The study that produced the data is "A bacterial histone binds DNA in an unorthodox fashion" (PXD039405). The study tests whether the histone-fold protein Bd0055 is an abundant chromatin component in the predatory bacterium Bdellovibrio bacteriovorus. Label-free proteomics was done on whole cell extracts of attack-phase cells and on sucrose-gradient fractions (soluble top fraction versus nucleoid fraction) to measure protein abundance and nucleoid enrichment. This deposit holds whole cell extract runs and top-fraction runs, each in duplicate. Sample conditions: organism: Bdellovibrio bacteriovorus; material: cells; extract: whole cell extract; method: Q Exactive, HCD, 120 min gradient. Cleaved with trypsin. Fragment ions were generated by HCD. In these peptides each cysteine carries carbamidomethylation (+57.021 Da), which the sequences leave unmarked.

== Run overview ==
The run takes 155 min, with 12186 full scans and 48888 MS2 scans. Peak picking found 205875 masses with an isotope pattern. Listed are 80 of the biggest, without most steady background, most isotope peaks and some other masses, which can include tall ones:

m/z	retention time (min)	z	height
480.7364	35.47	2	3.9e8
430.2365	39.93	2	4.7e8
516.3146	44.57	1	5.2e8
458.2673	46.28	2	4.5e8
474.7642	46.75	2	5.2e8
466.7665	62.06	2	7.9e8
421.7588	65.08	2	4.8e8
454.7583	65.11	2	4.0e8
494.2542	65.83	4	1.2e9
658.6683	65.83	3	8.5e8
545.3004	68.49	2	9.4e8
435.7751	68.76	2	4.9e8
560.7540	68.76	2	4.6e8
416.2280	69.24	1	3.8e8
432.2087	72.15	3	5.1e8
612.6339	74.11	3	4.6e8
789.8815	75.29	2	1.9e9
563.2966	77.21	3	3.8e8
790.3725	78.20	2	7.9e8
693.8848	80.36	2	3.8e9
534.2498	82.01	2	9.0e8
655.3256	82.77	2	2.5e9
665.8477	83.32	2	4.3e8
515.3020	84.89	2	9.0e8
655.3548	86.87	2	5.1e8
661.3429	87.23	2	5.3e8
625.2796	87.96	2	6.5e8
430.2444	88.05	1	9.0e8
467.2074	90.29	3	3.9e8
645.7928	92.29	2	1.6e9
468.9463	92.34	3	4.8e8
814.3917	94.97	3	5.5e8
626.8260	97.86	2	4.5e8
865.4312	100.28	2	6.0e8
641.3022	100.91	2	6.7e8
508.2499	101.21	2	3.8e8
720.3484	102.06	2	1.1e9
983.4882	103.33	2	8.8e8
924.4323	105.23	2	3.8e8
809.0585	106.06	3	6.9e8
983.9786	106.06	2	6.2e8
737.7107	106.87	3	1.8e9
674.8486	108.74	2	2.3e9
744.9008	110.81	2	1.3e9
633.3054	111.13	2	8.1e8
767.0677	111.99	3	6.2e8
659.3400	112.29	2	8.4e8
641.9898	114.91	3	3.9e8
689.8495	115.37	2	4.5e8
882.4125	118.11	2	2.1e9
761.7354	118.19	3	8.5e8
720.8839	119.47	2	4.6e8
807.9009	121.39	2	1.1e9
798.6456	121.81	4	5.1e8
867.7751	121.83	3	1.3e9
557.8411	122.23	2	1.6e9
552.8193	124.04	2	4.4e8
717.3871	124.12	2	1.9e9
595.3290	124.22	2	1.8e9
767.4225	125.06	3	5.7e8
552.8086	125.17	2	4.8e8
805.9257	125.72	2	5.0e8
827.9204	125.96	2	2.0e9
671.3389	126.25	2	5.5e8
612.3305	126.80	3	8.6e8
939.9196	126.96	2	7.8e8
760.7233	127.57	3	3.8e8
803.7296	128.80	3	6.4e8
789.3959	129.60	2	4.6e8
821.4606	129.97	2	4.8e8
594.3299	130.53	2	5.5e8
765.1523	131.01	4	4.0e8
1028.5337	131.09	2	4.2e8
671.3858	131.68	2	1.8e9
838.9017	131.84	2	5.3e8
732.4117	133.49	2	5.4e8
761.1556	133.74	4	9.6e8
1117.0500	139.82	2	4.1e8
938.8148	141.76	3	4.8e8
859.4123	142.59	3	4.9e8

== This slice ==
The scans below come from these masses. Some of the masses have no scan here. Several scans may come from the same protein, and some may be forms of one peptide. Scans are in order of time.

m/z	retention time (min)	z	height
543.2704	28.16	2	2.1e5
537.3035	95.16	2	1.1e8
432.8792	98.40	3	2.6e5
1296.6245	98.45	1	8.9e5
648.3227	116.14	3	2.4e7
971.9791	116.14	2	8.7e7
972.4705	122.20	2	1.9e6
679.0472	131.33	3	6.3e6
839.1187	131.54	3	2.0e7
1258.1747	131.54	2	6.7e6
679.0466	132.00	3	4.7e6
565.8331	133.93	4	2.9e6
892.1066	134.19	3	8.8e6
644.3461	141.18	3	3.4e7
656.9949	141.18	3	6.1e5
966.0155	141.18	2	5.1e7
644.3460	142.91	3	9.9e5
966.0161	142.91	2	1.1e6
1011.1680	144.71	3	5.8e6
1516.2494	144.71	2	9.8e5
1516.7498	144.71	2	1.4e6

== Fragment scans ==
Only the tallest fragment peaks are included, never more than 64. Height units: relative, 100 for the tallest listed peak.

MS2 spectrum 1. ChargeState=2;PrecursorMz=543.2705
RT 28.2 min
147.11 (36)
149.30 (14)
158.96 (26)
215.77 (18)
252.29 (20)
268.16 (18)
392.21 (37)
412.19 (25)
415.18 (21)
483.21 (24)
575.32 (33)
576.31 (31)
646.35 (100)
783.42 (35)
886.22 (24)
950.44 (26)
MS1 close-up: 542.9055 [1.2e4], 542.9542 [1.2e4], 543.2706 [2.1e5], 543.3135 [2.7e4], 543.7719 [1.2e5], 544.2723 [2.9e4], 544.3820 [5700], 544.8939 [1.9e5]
ID: GASSHAGNSAVK
Certainty: fairly confident, 90%
Annotation:
* 147.11 = y1
* 392.21 = y8^2
* 575.32 = y6
* 646.35 = y7
* 783.42 = y8

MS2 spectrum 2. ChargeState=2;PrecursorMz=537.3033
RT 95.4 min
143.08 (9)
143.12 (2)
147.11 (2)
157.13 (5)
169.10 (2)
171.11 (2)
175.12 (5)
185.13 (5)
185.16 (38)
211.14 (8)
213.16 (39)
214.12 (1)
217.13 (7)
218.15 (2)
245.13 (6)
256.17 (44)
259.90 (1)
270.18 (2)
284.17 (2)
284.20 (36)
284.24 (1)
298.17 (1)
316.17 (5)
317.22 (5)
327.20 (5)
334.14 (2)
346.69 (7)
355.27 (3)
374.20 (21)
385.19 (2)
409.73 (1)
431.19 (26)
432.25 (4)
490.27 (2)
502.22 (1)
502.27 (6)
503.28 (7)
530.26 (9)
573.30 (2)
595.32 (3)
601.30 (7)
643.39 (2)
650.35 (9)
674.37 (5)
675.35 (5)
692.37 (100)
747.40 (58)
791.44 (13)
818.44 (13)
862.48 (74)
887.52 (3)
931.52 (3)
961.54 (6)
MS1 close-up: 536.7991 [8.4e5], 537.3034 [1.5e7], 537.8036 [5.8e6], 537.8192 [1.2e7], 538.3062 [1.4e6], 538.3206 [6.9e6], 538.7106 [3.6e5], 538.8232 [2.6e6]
ID: AALAPFADVAK
Certainty: confident, 99%
Annotation:
* 143.08 = b2
* 147.11 = y1
* 218.15 = y2
* 256.17 = b3
* 316.17 = internal APF
* 317.22 = y3
* 327.20 = b4
* 334.14 = internal FAD
* 374.20 = y7^2
* 409.73 = y8^2
* 431.19 = internal PFAD
* 432.25 = y4
* 503.28 = y5
* 530.26 = internal PFADV
* 601.30 = internal PFADVA
* 650.35 = y6
* 747.40 = y7
* 818.44 = y8
* 931.52 = y9

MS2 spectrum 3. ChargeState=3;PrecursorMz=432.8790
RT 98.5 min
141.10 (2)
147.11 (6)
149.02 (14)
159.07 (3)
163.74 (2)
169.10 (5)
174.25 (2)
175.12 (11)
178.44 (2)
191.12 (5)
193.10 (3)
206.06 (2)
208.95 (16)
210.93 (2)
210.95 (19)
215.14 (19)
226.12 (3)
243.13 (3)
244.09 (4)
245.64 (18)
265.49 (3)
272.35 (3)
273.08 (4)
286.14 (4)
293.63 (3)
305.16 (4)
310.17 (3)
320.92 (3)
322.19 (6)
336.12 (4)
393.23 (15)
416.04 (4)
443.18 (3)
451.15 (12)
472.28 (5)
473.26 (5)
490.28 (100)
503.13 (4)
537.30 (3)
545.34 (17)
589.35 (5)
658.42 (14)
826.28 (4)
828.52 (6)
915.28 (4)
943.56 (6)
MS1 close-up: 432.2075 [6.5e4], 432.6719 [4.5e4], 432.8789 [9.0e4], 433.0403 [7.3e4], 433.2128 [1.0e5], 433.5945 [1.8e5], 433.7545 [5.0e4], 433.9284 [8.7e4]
ID: ASYGDDVVPAFR
Certainty: confident, 99%
Annotation:
* 141.10 = internal PA-CO
* 159.07 = b2
* 169.10 = internal PA
* 175.12 = y1
* 245.64 = y4^2
* 305.16 = y2-NH3
* 322.19 = y2
* 336.12 = internal YGD
* 393.23 = y3
* 473.26 = y4-NH3
* 490.28 = y4
* 589.35 = y5

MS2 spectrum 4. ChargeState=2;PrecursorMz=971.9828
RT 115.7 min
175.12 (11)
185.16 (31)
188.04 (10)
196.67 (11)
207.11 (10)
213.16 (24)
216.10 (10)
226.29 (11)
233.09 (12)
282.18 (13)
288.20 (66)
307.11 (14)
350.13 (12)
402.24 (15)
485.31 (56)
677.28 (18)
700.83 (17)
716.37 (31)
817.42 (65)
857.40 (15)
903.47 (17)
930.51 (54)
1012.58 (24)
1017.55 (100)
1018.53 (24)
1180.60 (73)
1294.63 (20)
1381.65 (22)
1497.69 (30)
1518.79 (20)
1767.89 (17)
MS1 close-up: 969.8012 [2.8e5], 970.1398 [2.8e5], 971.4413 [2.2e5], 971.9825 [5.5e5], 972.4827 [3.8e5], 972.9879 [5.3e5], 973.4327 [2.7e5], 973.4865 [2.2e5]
ID: LVSFDSNYSLTGANADIR
Certainty: confident, 99%
Annotation:
* 175.12 = y1
* 185.16 = a2
* 213.16 = b2
* 282.18 = b3-H2O
* 288.20 = y2
* 350.13 = internal SFD
* 716.37 = y7
* 817.42 = y8
* 857.40 = y16-NH3^2
* 930.51 = y9
* 1017.55 = y10
* 1180.60 = y11
* 1294.63 = y12
* 1381.65 = y13

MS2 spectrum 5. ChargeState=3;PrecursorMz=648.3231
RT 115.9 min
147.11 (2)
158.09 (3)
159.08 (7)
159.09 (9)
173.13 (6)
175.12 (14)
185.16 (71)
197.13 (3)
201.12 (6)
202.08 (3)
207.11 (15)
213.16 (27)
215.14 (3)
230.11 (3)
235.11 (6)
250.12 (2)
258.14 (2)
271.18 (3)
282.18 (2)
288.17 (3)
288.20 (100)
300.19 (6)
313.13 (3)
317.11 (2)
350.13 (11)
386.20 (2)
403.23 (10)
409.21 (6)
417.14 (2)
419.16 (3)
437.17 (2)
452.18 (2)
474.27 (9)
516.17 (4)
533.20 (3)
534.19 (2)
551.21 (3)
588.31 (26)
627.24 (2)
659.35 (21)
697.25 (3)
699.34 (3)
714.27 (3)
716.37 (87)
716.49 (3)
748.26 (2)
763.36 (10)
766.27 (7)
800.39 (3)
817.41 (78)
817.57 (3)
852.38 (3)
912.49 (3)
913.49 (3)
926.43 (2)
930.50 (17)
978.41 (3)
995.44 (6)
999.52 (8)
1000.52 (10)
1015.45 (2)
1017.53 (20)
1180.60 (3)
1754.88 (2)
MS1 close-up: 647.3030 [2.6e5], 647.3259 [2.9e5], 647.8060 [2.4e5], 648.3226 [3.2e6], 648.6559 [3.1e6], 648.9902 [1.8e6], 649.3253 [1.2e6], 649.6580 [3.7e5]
Same neutral mass as scan 4, in a different charge state and at about the same time. Shared peaks include that scan's b2, y1, y2, y7, y8, y9, y10 and y11.
ID: LVSFDSNYSLTGANADIR
Certainty: confident, 99%
Annotation:
* 158.09 = y1-NH3
* 159.08 = internal TG
* 173.13 = internal SL-CO
* 175.12 = y1
* 185.16 = a2
* 197.13 = internal LT-H2O
* 201.12 = internal SL
* 202.08 = internal SN
* 207.11 = internal SF-CO
* 213.16 = b2
* 215.14 = internal LT
* 230.11 = internal TGA
* 235.11 = internal SF
* 271.18 = y2-NH3
* 282.18 = b3-H2O
* 288.20 = y2
* 300.19 = b3
* 317.11 = internal DSN
* 350.13 = internal SFD
* 403.23 = y3
* 409.21 = y8^2
* 437.17 = internal SFDS
* 452.18 = internal SNYS
* 474.27 = y4
* 588.31 = y5
* 659.35 = y6
* 699.34 = y7-NH3
* 716.37 = y7
* 763.36 = b7
* 800.39 = y8-NH3
* 817.41 = y8
* 912.49 = y9-H2O
* 913.49 = y9-H2O M+1
* 926.43 = b8
* 930.50 = y9
* 995.44 = b9-H2O
* 999.52 = y10-H2O
* 1017.53 = y10
* 1180.60 = y11

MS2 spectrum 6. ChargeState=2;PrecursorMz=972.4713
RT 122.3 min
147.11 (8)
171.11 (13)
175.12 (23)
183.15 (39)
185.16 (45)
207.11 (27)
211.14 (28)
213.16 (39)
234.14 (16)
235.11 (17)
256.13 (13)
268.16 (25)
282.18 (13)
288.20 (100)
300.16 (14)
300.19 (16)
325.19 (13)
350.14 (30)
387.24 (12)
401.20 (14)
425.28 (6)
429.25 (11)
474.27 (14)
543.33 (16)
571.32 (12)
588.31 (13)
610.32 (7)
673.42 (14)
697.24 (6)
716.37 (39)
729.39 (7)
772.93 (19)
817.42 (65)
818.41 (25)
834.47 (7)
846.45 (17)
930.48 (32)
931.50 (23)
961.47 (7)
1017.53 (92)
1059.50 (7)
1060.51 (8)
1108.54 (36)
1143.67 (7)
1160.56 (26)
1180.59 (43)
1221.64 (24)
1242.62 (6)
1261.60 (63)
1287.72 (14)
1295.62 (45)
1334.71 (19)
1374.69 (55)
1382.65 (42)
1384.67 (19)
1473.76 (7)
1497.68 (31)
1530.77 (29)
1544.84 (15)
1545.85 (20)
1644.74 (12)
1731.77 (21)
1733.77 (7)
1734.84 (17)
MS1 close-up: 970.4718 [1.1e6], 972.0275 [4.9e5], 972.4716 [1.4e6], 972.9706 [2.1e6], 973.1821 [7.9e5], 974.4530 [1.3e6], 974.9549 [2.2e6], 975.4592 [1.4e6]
Compared with scan 4, the neutral mass is about 0.98 Da heavier. The peaks in common include that scan's b2, y1, y2, y7, y8, y10 and y11. Moved by the same mass: that scan's y12 to 1295.62, y13 to 1382.65.
ID: LVSFDSN(+0.98)YSLTGANADIR
Certainty: confident, 99%
Annotation:
* 175.12 = y1
* 185.16 = a2
* 207.11 = internal SF-CO
* 213.16 = b2
* 235.11 = internal SF
* 282.18 = b3-H2O
* 288.20 = y2
* 300.16 = internal ADI
* 300.19 = b3
* 350.14 = internal SFD
* 429.25 = b4-H2O
* 474.27 = y4
* 588.31 = y5
* 716.37 = y7
* 817.42 = y8
* 930.48 = y9
* 1017.53 = y10
* 1180.59 = y11
* 1295.62 = y12
* 1382.65 = y13
* 1497.68 = y14
* 1644.74 = y15
* 1731.77 = y16

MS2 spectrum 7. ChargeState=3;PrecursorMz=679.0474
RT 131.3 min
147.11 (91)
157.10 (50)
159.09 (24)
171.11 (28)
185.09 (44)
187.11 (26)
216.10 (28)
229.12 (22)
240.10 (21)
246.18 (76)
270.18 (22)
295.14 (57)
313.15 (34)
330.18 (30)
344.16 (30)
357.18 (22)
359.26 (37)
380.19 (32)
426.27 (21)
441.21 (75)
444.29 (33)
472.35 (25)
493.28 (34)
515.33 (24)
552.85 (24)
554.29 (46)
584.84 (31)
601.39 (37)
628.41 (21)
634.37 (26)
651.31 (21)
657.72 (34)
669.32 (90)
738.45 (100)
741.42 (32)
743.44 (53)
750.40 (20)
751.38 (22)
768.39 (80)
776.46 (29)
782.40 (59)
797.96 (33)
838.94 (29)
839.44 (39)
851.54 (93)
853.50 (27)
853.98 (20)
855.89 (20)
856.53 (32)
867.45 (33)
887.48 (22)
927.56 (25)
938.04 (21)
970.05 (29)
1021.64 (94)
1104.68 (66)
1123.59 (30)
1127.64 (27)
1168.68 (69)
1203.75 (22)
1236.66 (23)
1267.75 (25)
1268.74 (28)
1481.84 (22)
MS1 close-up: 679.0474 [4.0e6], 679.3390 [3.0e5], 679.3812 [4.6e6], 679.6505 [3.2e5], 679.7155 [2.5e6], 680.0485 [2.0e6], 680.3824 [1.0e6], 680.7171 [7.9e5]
ID: PSQQLDVVM(+15.99)GLLHEIIVK
Certainty: confident, 99%
Annotation:
* 147.11 = y1
* 157.10 = a2
* 171.11 = internal GL
* 185.09 = b2
* 216.10 = internal SQ
* 229.12 = internal LD
* 246.18 = y2
* 295.14 = b3-H2O
* 313.15 = b3
* 344.16 = internal SQQ
* 357.18 = internal QLD
* 359.26 = y3
* 380.19 = internal LHE
* 426.27 = y7^2
* 441.21 = b4
* 472.35 = y4
* 493.28 = internal LLHE
* 554.29 = b5
* 584.84 = y10^2
* 601.39 = y5
* 634.37 = y11^2
* 651.31 = b6-H2O
* 657.72 = prec-CH4SO^3
* 669.32 = b6
* 738.45 = y6
* 741.42 = y13^2
* 768.39 = b7
* 782.40 = b14^2
* 797.96 = y14^2
* 838.94 = b15^2
* 839.44 = b15^2 M+1
* 851.54 = y7
* 867.45 = b8
* 1021.64 = y9
* 1104.68 = y10-CH4SO
* 1168.68 = y10
* 1203.75 = y11-CH4SO
* 1267.75 = y11
* 1268.74 = y11 M+1
* 1481.84 = y13

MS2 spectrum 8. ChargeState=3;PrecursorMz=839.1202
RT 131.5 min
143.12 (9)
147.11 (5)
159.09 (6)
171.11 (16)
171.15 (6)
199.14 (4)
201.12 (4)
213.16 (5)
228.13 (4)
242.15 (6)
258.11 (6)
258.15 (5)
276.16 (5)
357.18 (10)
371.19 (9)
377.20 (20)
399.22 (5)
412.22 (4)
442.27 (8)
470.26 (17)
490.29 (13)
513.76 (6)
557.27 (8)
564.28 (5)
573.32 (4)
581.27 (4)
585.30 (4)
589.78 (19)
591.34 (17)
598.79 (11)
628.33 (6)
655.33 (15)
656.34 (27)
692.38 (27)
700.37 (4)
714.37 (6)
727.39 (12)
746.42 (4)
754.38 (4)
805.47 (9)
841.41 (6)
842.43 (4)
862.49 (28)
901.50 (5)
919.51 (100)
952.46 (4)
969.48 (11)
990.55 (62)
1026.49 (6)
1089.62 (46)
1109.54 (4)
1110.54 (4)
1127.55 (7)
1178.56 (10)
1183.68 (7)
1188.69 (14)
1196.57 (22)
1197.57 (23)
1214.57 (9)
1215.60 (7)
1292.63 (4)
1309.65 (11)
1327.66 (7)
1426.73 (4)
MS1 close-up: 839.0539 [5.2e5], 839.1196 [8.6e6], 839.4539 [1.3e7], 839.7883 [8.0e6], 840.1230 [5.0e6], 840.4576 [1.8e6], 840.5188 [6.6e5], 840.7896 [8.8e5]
ID: VAADLWANQGTSLVVAGGITTLTEK
Certainty: confident, 99%
Annotation:
* 143.12 = a2
* 147.11 = y1
* 159.09 = imm(W)
* 171.11 = b2
* 171.15 = internal VV-CO
* 199.14 = internal VV
* 201.12 = internal SL
* 213.16 = internal LV
* 228.13 = internal VAG
* 242.15 = b3
* 258.11 = internal AAD
* 258.15 = y2-H2O
* 276.16 = y2
* 357.18 = b4
* 371.19 = internal AADL
* 377.20 = y3
* 442.27 = a5
* 470.26 = b5
* 490.29 = y4
* 573.32 = y5-H2O
* 591.34 = y5
* 656.34 = b6
* 692.38 = y6
* 805.47 = y7
* 841.41 = b8
* 862.49 = y8
* 901.50 = y9-H2O
* 919.51 = y9
* 952.46 = b9-NH3
* 969.48 = b9
* 990.55 = y10
* 1026.49 = b10
* 1089.62 = y11
* 1109.54 = b11-H2O
* 1110.54 = b11-H2O M+1
* 1127.55 = b11
* 1188.69 = y12
* 1196.57 = b12-H2O
* 1197.57 = b12-NH3
* 1214.57 = b12
* 1309.65 = b13-H2O
* 1327.66 = b13
* 1426.73 = b14

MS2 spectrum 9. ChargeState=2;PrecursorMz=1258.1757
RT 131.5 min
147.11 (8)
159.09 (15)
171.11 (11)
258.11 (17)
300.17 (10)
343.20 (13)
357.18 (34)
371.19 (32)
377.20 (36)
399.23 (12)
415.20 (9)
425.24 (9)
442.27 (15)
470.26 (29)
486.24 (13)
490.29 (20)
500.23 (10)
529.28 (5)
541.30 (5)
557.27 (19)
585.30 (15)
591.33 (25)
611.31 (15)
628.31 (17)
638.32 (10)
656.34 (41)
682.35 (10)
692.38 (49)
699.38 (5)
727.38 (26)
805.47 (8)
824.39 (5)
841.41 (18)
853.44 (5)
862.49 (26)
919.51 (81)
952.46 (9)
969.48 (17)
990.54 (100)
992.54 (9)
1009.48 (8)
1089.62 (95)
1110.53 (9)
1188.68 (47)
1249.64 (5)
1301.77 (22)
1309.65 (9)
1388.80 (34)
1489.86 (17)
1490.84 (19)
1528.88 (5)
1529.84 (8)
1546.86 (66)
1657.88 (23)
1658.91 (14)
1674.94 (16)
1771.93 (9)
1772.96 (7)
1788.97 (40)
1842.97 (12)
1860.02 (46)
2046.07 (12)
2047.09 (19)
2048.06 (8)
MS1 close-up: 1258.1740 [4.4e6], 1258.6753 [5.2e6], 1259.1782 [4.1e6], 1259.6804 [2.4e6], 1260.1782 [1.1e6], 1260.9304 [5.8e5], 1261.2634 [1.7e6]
The same neutral mass as scan 8, in a different charge state and at about the same time. The peaks in common include scan 8's y5, y6, y7, y8, y9, y10, y11 and y12.
ID: VAADLWANQGTSLVVAGGITTLTEK
Certainty: confident, 99%
Annotation:
* 147.11 = y1
* 159.09 = imm(W)
* 171.11 = b2
* 357.18 = b4
* 371.19 = internal AADL
* 377.20 = y3
* 415.20 = internal DLW
* 470.26 = b5
* 486.24 = internal ADLW
* 490.29 = y4
* 500.23 = internal WANQ
* 591.33 = y5
* 638.32 = b6-H2O
* 656.34 = b6
* 692.38 = y6
* 699.38 = a7
* 727.38 = b7
* 805.47 = y7
* 824.39 = b8-NH3
* 841.41 = b8
* 862.49 = y8
* 919.51 = y9
* 952.46 = b9-NH3
* 969.48 = b9
* 990.54 = y10
* 1009.48 = b10-NH3
* 1089.62 = y11
* 1110.53 = b11-NH3
* 1188.68 = y12
* 1301.77 = y13
* 1309.65 = b13-H2O
* 1388.80 = y14
* 1489.86 = y15
* 1529.84 = y16-NH3
* 1546.86 = y16
* 1674.94 = y17
* 1771.93 = y18-NH3
* 1788.97 = y18
* 1842.97 = y19-NH3
* 1860.02 = y19
* 2046.07 = y20
* 2047.09 = y20 M+1

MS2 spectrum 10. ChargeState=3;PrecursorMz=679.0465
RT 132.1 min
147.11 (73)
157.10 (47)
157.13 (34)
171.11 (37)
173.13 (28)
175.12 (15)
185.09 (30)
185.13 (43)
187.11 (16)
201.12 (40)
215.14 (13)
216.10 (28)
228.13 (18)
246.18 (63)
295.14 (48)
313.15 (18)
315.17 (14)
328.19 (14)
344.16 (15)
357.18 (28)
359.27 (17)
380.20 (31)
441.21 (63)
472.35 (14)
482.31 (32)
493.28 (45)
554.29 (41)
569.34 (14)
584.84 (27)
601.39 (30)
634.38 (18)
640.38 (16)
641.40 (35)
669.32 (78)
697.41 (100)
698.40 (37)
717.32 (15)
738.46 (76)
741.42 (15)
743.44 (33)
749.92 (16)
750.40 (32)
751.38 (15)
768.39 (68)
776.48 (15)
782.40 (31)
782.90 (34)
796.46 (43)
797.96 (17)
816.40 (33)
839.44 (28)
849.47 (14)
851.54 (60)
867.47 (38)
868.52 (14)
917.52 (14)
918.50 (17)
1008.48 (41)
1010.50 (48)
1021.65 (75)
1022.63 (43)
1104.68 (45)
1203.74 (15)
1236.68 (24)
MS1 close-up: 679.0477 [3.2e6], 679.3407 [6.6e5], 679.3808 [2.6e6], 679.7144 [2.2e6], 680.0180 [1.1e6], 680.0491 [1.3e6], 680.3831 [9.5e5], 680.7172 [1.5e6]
The same precursor as scan 7. Shared peaks include that scan's y5, y6, y7, y9, y10^2, y11^2, y13^2 and y14^2.
ID: PSQQLDVVM(+15.99)GLLHEIIVK
Certainty: confident, 99%
Annotation:
* 147.11 = y1
* 157.10 = a2
* 171.11 = internal GL
* 185.09 = b2
* 216.10 = internal SQ
* 246.18 = y2
* 295.14 = b3-H2O
* 313.15 = b3
* 328.19 = internal LDV
* 344.16 = internal SQQ
* 357.18 = internal QLD
* 359.27 = y3
* 380.20 = internal LHE
* 441.21 = b4
* 472.35 = y4
* 493.28 = internal LLHE
* 554.29 = b5
* 584.84 = y10^2
* 601.39 = y5
* 634.38 = y11^2
* 669.32 = b6
* 738.46 = y6
* 741.42 = y13^2
* 768.39 = b7
* 782.40 = b14^2
* 782.90 = b14^2 M+1
* 797.96 = y14^2
* 851.54 = y7
* 867.47 = b8
* 917.52 = y16-NH3^2
* 1021.65 = y9
* 1104.68 = y10-CH4SO

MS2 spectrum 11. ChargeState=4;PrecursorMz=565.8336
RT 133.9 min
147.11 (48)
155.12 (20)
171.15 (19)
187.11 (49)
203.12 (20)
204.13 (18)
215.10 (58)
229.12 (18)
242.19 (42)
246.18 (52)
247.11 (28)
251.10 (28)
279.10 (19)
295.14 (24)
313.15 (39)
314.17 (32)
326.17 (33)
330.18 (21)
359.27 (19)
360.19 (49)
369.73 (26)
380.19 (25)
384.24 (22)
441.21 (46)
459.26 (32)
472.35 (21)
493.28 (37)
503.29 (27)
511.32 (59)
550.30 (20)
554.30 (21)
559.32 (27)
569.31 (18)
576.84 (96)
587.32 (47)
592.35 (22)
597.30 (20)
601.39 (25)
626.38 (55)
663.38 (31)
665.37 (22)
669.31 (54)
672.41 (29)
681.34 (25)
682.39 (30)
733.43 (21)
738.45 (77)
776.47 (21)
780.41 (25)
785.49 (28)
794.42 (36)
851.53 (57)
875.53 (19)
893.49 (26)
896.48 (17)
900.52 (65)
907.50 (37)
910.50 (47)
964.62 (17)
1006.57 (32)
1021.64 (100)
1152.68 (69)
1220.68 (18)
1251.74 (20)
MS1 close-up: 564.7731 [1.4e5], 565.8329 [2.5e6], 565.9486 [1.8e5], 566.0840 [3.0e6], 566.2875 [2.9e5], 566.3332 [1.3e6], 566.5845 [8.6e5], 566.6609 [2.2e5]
Relative to scan 7, the neutral mass is about 225.18 Da heavier. Shared peaks include that scan's y1, y2, y3, y4, y5, y6, y7 and y9.
ID: IKPSQQLDVVMGLLHEIIVK
Certainty: confident, 99%
Annotation:
* 147.11 = y1
* 187.11 = internal DV-CO
* 215.10 = internal DV
* 229.12 = internal LD
* 242.19 = b2
* 246.18 = y2
* 295.14 = internal PSQ-H2O
* 313.15 = internal PSQ
* 314.17 = internal DVV
* 359.27 = y3
* 369.73 = y6^2
* 380.19 = internal LHE
* 441.21 = internal PSQQ
* 472.35 = y4
* 493.28 = internal LLHE
* 511.32 = y9^2
* 576.84 = y10^2
* 601.39 = y5
* 626.38 = y11^2
* 665.37 = b6-NH3
* 682.39 = b6
* 733.43 = y13^2
* 738.45 = y6
* 851.53 = y7
* 910.50 = b8
* 964.62 = y8
* 1021.64 = y9
* 1152.68 = y10
* 1251.74 = y11

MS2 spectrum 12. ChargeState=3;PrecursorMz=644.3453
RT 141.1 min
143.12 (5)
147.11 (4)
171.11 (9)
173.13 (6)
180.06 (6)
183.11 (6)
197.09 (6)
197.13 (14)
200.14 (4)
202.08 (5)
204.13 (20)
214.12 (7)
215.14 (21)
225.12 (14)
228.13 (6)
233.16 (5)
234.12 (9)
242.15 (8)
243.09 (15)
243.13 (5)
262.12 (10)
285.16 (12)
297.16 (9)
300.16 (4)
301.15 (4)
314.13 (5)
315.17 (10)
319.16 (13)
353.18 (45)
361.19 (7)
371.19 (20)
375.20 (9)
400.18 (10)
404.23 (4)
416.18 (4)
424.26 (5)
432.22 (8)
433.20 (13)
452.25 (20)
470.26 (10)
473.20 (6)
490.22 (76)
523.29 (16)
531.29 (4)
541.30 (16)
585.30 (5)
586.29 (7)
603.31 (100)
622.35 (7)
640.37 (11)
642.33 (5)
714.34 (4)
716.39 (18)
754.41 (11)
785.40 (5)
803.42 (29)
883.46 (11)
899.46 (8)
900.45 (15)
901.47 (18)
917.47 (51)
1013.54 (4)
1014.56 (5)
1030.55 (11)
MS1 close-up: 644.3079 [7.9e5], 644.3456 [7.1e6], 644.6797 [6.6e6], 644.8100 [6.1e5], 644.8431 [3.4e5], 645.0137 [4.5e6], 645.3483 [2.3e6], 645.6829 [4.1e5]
ID: ELQVAVNFLNSILGNDGK
Certainty: confident, 99%
Annotation:
* 143.12 = internal VA-CO
* 147.11 = y1
* 171.11 = internal VA
* 200.14 = internal QV-CO
* 202.08 = internal NS
* 204.13 = y2
* 214.12 = internal VN
* 215.14 = a2
* 225.12 = b2-H2O
* 228.13 = internal QV
* 234.12 = internal NF-CO
* 242.15 = internal LQ
* 243.13 = b2
* 262.12 = internal NF
* 285.16 = internal AVN
* 297.16 = internal LNS-H2O
* 301.15 = y3-H2O
* 315.17 = internal LNS
* 319.16 = y3
* 353.18 = b3-H2O
* 361.19 = internal VNF
* 371.19 = b3
* 375.20 = internal NFL
* 400.18 = internal LGND
* 416.18 = y4-NH3
* 432.22 = internal AVNF
* 433.20 = y4
* 452.25 = b4-H2O
* 470.26 = b4
* 473.20 = y5-NH3
* 490.22 = y5
* 523.29 = b5-H2O
* 541.30 = b5
* 585.30 = y6-H2O
* 586.29 = y6-NH3
* 603.31 = y6
* 622.35 = b6-H2O
* 640.37 = b6
* 716.39 = y7
* 754.41 = b7
* 803.42 = y8
* 883.46 = b8-H2O
* 899.46 = y9-H2O
* 900.45 = y9-NH3
* 901.47 = b8
* 917.47 = y9
* 1014.56 = b9
* 1030.55 = y10

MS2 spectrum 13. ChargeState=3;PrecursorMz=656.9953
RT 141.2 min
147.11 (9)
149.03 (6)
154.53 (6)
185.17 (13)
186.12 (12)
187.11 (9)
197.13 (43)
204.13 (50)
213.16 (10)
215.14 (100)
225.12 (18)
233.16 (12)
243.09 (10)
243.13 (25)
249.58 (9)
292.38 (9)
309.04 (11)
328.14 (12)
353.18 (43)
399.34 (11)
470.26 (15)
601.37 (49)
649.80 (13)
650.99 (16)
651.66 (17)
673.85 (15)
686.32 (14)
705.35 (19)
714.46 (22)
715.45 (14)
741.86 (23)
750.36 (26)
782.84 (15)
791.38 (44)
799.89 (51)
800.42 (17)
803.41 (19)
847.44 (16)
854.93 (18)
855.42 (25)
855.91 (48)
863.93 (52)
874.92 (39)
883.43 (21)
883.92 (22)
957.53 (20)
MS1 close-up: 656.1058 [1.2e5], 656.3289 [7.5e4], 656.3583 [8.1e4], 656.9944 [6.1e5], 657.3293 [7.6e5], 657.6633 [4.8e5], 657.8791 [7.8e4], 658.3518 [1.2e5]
ID: ELQVAVNFLNSILGNDGK with a calcium ion in place of two protons (+37.947 Da); the site is not settled
Certainty: tentative, 40%
Also possible: anything else, tentative, 60%
Annotation:
* 147.11 = y1
* 186.12 = y2-H2O
* 187.11 = y2-NH3
* 204.13 = y2
* 215.14 = a2
* 225.12 = b2-H2O
* 243.13 = b2
* 353.18 = b3-H2O
* 470.26 = b4
* 650.99 = prec-H2O^3
* 750.36 = y14^2
* 791.38 = y15-NH3^2
* 799.89 = y15^2
* 855.42 = y16-NH3^2
* 855.91 = y16-NH3^2 M+1
* 863.93 = y16^2

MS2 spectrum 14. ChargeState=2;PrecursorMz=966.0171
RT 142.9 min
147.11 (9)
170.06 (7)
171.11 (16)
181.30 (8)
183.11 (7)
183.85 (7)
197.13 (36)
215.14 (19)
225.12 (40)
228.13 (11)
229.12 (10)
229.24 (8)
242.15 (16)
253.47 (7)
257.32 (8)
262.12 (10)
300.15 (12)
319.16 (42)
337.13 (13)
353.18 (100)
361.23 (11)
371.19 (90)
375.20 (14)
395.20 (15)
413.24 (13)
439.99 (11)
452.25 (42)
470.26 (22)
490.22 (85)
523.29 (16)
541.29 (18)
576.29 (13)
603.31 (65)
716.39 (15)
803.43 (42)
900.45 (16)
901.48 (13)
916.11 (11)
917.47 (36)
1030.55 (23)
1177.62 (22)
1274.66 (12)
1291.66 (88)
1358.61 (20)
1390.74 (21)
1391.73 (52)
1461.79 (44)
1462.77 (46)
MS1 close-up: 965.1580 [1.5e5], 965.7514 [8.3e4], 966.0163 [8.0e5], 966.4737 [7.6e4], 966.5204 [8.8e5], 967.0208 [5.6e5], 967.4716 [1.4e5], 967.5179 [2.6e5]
The same neutral mass as scan 12, at another charge, but 2 min later. Recurring here: that scan's y1, y3, y5, y6, y7, y8, y9 and y10.
ID: ELQVAVNFLNSILGNDGK
Certainty: confident, 99%
Annotation:
* 147.11 = y1
* 171.11 = internal VA
* 215.14 = a2
* 225.12 = b2-H2O
* 228.13 = internal QV
* 242.15 = internal LQ
* 262.12 = internal NF
* 319.16 = y3
* 353.18 = b3-H2O
* 371.19 = b3
* 375.20 = internal NFL
* 452.25 = b4-H2O
* 470.26 = b4
* 490.22 = y5
* 523.29 = b5-H2O
* 541.29 = b5
* 603.31 = y6
* 716.39 = y7
* 803.43 = y8
* 900.45 = y9-NH3
* 901.48 = b8
* 917.47 = y9
* 1030.55 = y10
* 1177.62 = y11
* 1274.66 = y12-NH3
* 1291.66 = y12
* 1390.74 = y13
* 1461.79 = y14

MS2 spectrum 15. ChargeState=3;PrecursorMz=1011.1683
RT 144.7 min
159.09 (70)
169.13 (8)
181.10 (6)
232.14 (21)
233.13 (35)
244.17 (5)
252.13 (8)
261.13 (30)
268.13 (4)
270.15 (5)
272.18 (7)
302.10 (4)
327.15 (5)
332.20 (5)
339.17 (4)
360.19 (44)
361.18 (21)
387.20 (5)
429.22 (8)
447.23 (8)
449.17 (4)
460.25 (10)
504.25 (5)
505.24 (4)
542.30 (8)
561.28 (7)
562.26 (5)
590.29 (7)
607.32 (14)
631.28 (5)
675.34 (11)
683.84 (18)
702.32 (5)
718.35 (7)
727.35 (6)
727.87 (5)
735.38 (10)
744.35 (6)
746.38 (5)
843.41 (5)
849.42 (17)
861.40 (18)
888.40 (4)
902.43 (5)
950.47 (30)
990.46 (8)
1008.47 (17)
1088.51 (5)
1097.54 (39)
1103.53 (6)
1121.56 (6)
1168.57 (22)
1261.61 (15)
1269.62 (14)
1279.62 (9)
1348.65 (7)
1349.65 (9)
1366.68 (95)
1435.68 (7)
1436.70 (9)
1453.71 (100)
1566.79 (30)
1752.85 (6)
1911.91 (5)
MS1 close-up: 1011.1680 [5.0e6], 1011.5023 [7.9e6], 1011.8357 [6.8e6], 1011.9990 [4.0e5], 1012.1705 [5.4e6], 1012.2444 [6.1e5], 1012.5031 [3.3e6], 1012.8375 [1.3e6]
ID: M(+15.99)IVSIDADFLGTWISPTAFTNQFVEGR
Certainty: confident, 99%
Annotation:
* 159.09 = imm(W)
* 181.10 = y3^2
* 232.14 = y2
* 233.13 = a2
* 252.13 = internal PTA-H2O
* 261.13 = b2
* 270.15 = internal PTA
* 302.10 = internal DAD
* 332.20 = a3
* 360.19 = b3
* 361.18 = y3
* 387.20 = internal WIS
* 429.22 = b4-H2O
* 447.23 = b4
* 449.17 = internal DADF
* 460.25 = y4
* 504.25 = internal QFVE
* 542.30 = b5-H2O
* 590.29 = y5-NH3
* 607.32 = y5
* 675.34 = b6
* 683.84 = y12^2
* 718.35 = y6-NH3
* 727.35 = y13^2
* 735.38 = y6
* 746.38 = b7
* 849.42 = y7
* 861.40 = b8
* 950.47 = y8
* 990.46 = b9-H2O
* 1008.47 = b9
* 1097.54 = y9
* 1121.56 = b10
* 1168.57 = y10
* 1261.61 = b12-H2O
* 1269.62 = y11
* 1279.62 = b12
* 1348.65 = y12-H2O
* 1349.65 = y12-NH3
* 1366.68 = y12
* 1436.70 = y13-NH3
* 1453.71 = y13
* 1566.79 = y14

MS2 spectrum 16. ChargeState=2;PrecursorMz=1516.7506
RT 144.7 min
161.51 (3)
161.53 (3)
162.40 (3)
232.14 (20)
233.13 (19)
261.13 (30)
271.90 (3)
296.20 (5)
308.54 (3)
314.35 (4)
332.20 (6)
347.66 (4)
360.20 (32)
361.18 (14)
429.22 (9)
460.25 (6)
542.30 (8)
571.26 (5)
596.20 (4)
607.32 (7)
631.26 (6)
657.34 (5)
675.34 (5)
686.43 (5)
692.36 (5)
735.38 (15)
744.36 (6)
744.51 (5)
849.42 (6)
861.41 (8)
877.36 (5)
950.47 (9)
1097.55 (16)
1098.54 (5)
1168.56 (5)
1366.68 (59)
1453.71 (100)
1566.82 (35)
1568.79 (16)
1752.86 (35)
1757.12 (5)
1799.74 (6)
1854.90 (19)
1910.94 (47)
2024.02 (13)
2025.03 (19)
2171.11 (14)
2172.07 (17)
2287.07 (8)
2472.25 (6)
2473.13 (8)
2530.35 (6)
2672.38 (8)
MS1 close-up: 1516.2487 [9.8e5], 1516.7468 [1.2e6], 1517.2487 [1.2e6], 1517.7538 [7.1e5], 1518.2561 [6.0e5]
ID: M(+15.99)IVSIDADFLGTWISPTAFTNQFVEGR as its M+1 isotope
Certainty: confident, 99%
Annotation:
* 232.14 = y2
* 233.13 = a2
* 261.13 = b2
* 296.20 = b3-CH4SO
* 332.20 = a3
* 360.20 = b3
* 361.18 = y3
* 429.22 = b4-H2O
* 460.25 = y4
* 542.30 = b5-H2O
* 607.32 = y5
* 657.34 = b6-H2O
* 675.34 = b6
* 735.38 = y6
* 849.42 = y7
* 861.41 = b8
* 950.47 = y8
* 1097.55 = y9
* 1168.56 = y10
* 1366.68 = y12
* 1453.71 = y13
* 1566.82 = y14
* 1752.86 = y15
* 1910.94 = y17
* 2024.02 = y18
* 2025.03 = y18 M+1
* 2171.11 = y19

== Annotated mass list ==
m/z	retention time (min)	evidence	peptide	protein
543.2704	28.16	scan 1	GASSHAGNSAVK	hmoA
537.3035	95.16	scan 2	AALAPFADVAK	hmoA
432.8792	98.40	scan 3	ASYGDDVVPAFR	hmoA
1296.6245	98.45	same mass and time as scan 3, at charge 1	ASYGDDVVPAFR	hmoA
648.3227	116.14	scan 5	LVSFDSNYSLTGANADIR	hmoA
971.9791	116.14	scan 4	LVSFDSNYSLTGANADIR	hmoA
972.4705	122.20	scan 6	LVSFDSN(+0.98)YSLTGANADIR	hmoA
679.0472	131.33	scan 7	PSQQLDVVM(+15.99)GLLHEIIVK	hmoA
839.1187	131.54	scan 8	VAADLWANQGTSLVVAGGITTLTEK	hmoA
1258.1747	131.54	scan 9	VAADLWANQGTSLVVAGGITTLTEK	hmoA
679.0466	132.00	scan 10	PSQQLDVVM(+15.99)GLLHEIIVK	hmoA
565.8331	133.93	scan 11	IKPSQQLDVVMGLLHEIIVK	hmoA
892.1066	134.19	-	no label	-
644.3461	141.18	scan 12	ELQVAVNFLNSILGNDGK	hmoA
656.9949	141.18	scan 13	ELQVAVNFLNSILGNDGK with a calcium ion in place of two protons (+37.947 Da); the site is not settled (only a guess)	hmoA, if the peptide is right
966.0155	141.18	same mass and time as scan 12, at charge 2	ELQVAVNFLNSILGNDGK	hmoA
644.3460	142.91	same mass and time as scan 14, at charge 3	ELQVAVNFLNSILGNDGK	hmoA
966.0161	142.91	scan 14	ELQVAVNFLNSILGNDGK	hmoA
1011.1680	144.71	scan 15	M(+15.99)IVSIDADFLGTWISPTAFTNQFVEGR	hmoA
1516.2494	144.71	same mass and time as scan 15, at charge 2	M(+15.99)IVSIDADFLGTWISPTAFTNQFVEGR	hmoA
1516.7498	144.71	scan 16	M(+15.99)IVSIDADFLGTWISPTAFTNQFVEGR as its M+1 isotope	hmoA

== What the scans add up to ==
- Scans 1, 2, 3, 4, 5, 6, 7, 8, 9, 10, 11, 12, 14, 15 and 16: 9 peptides of Molybdopterin oxidoreductase, iron-sulfur binding subunit (hmoA, Q6MML9). These scans cover residues 233-244, 250-276, 285-302, 305-324, 326-348, 360-384 and 387-404 of its 1033 residues. Scan 13 may belong here too.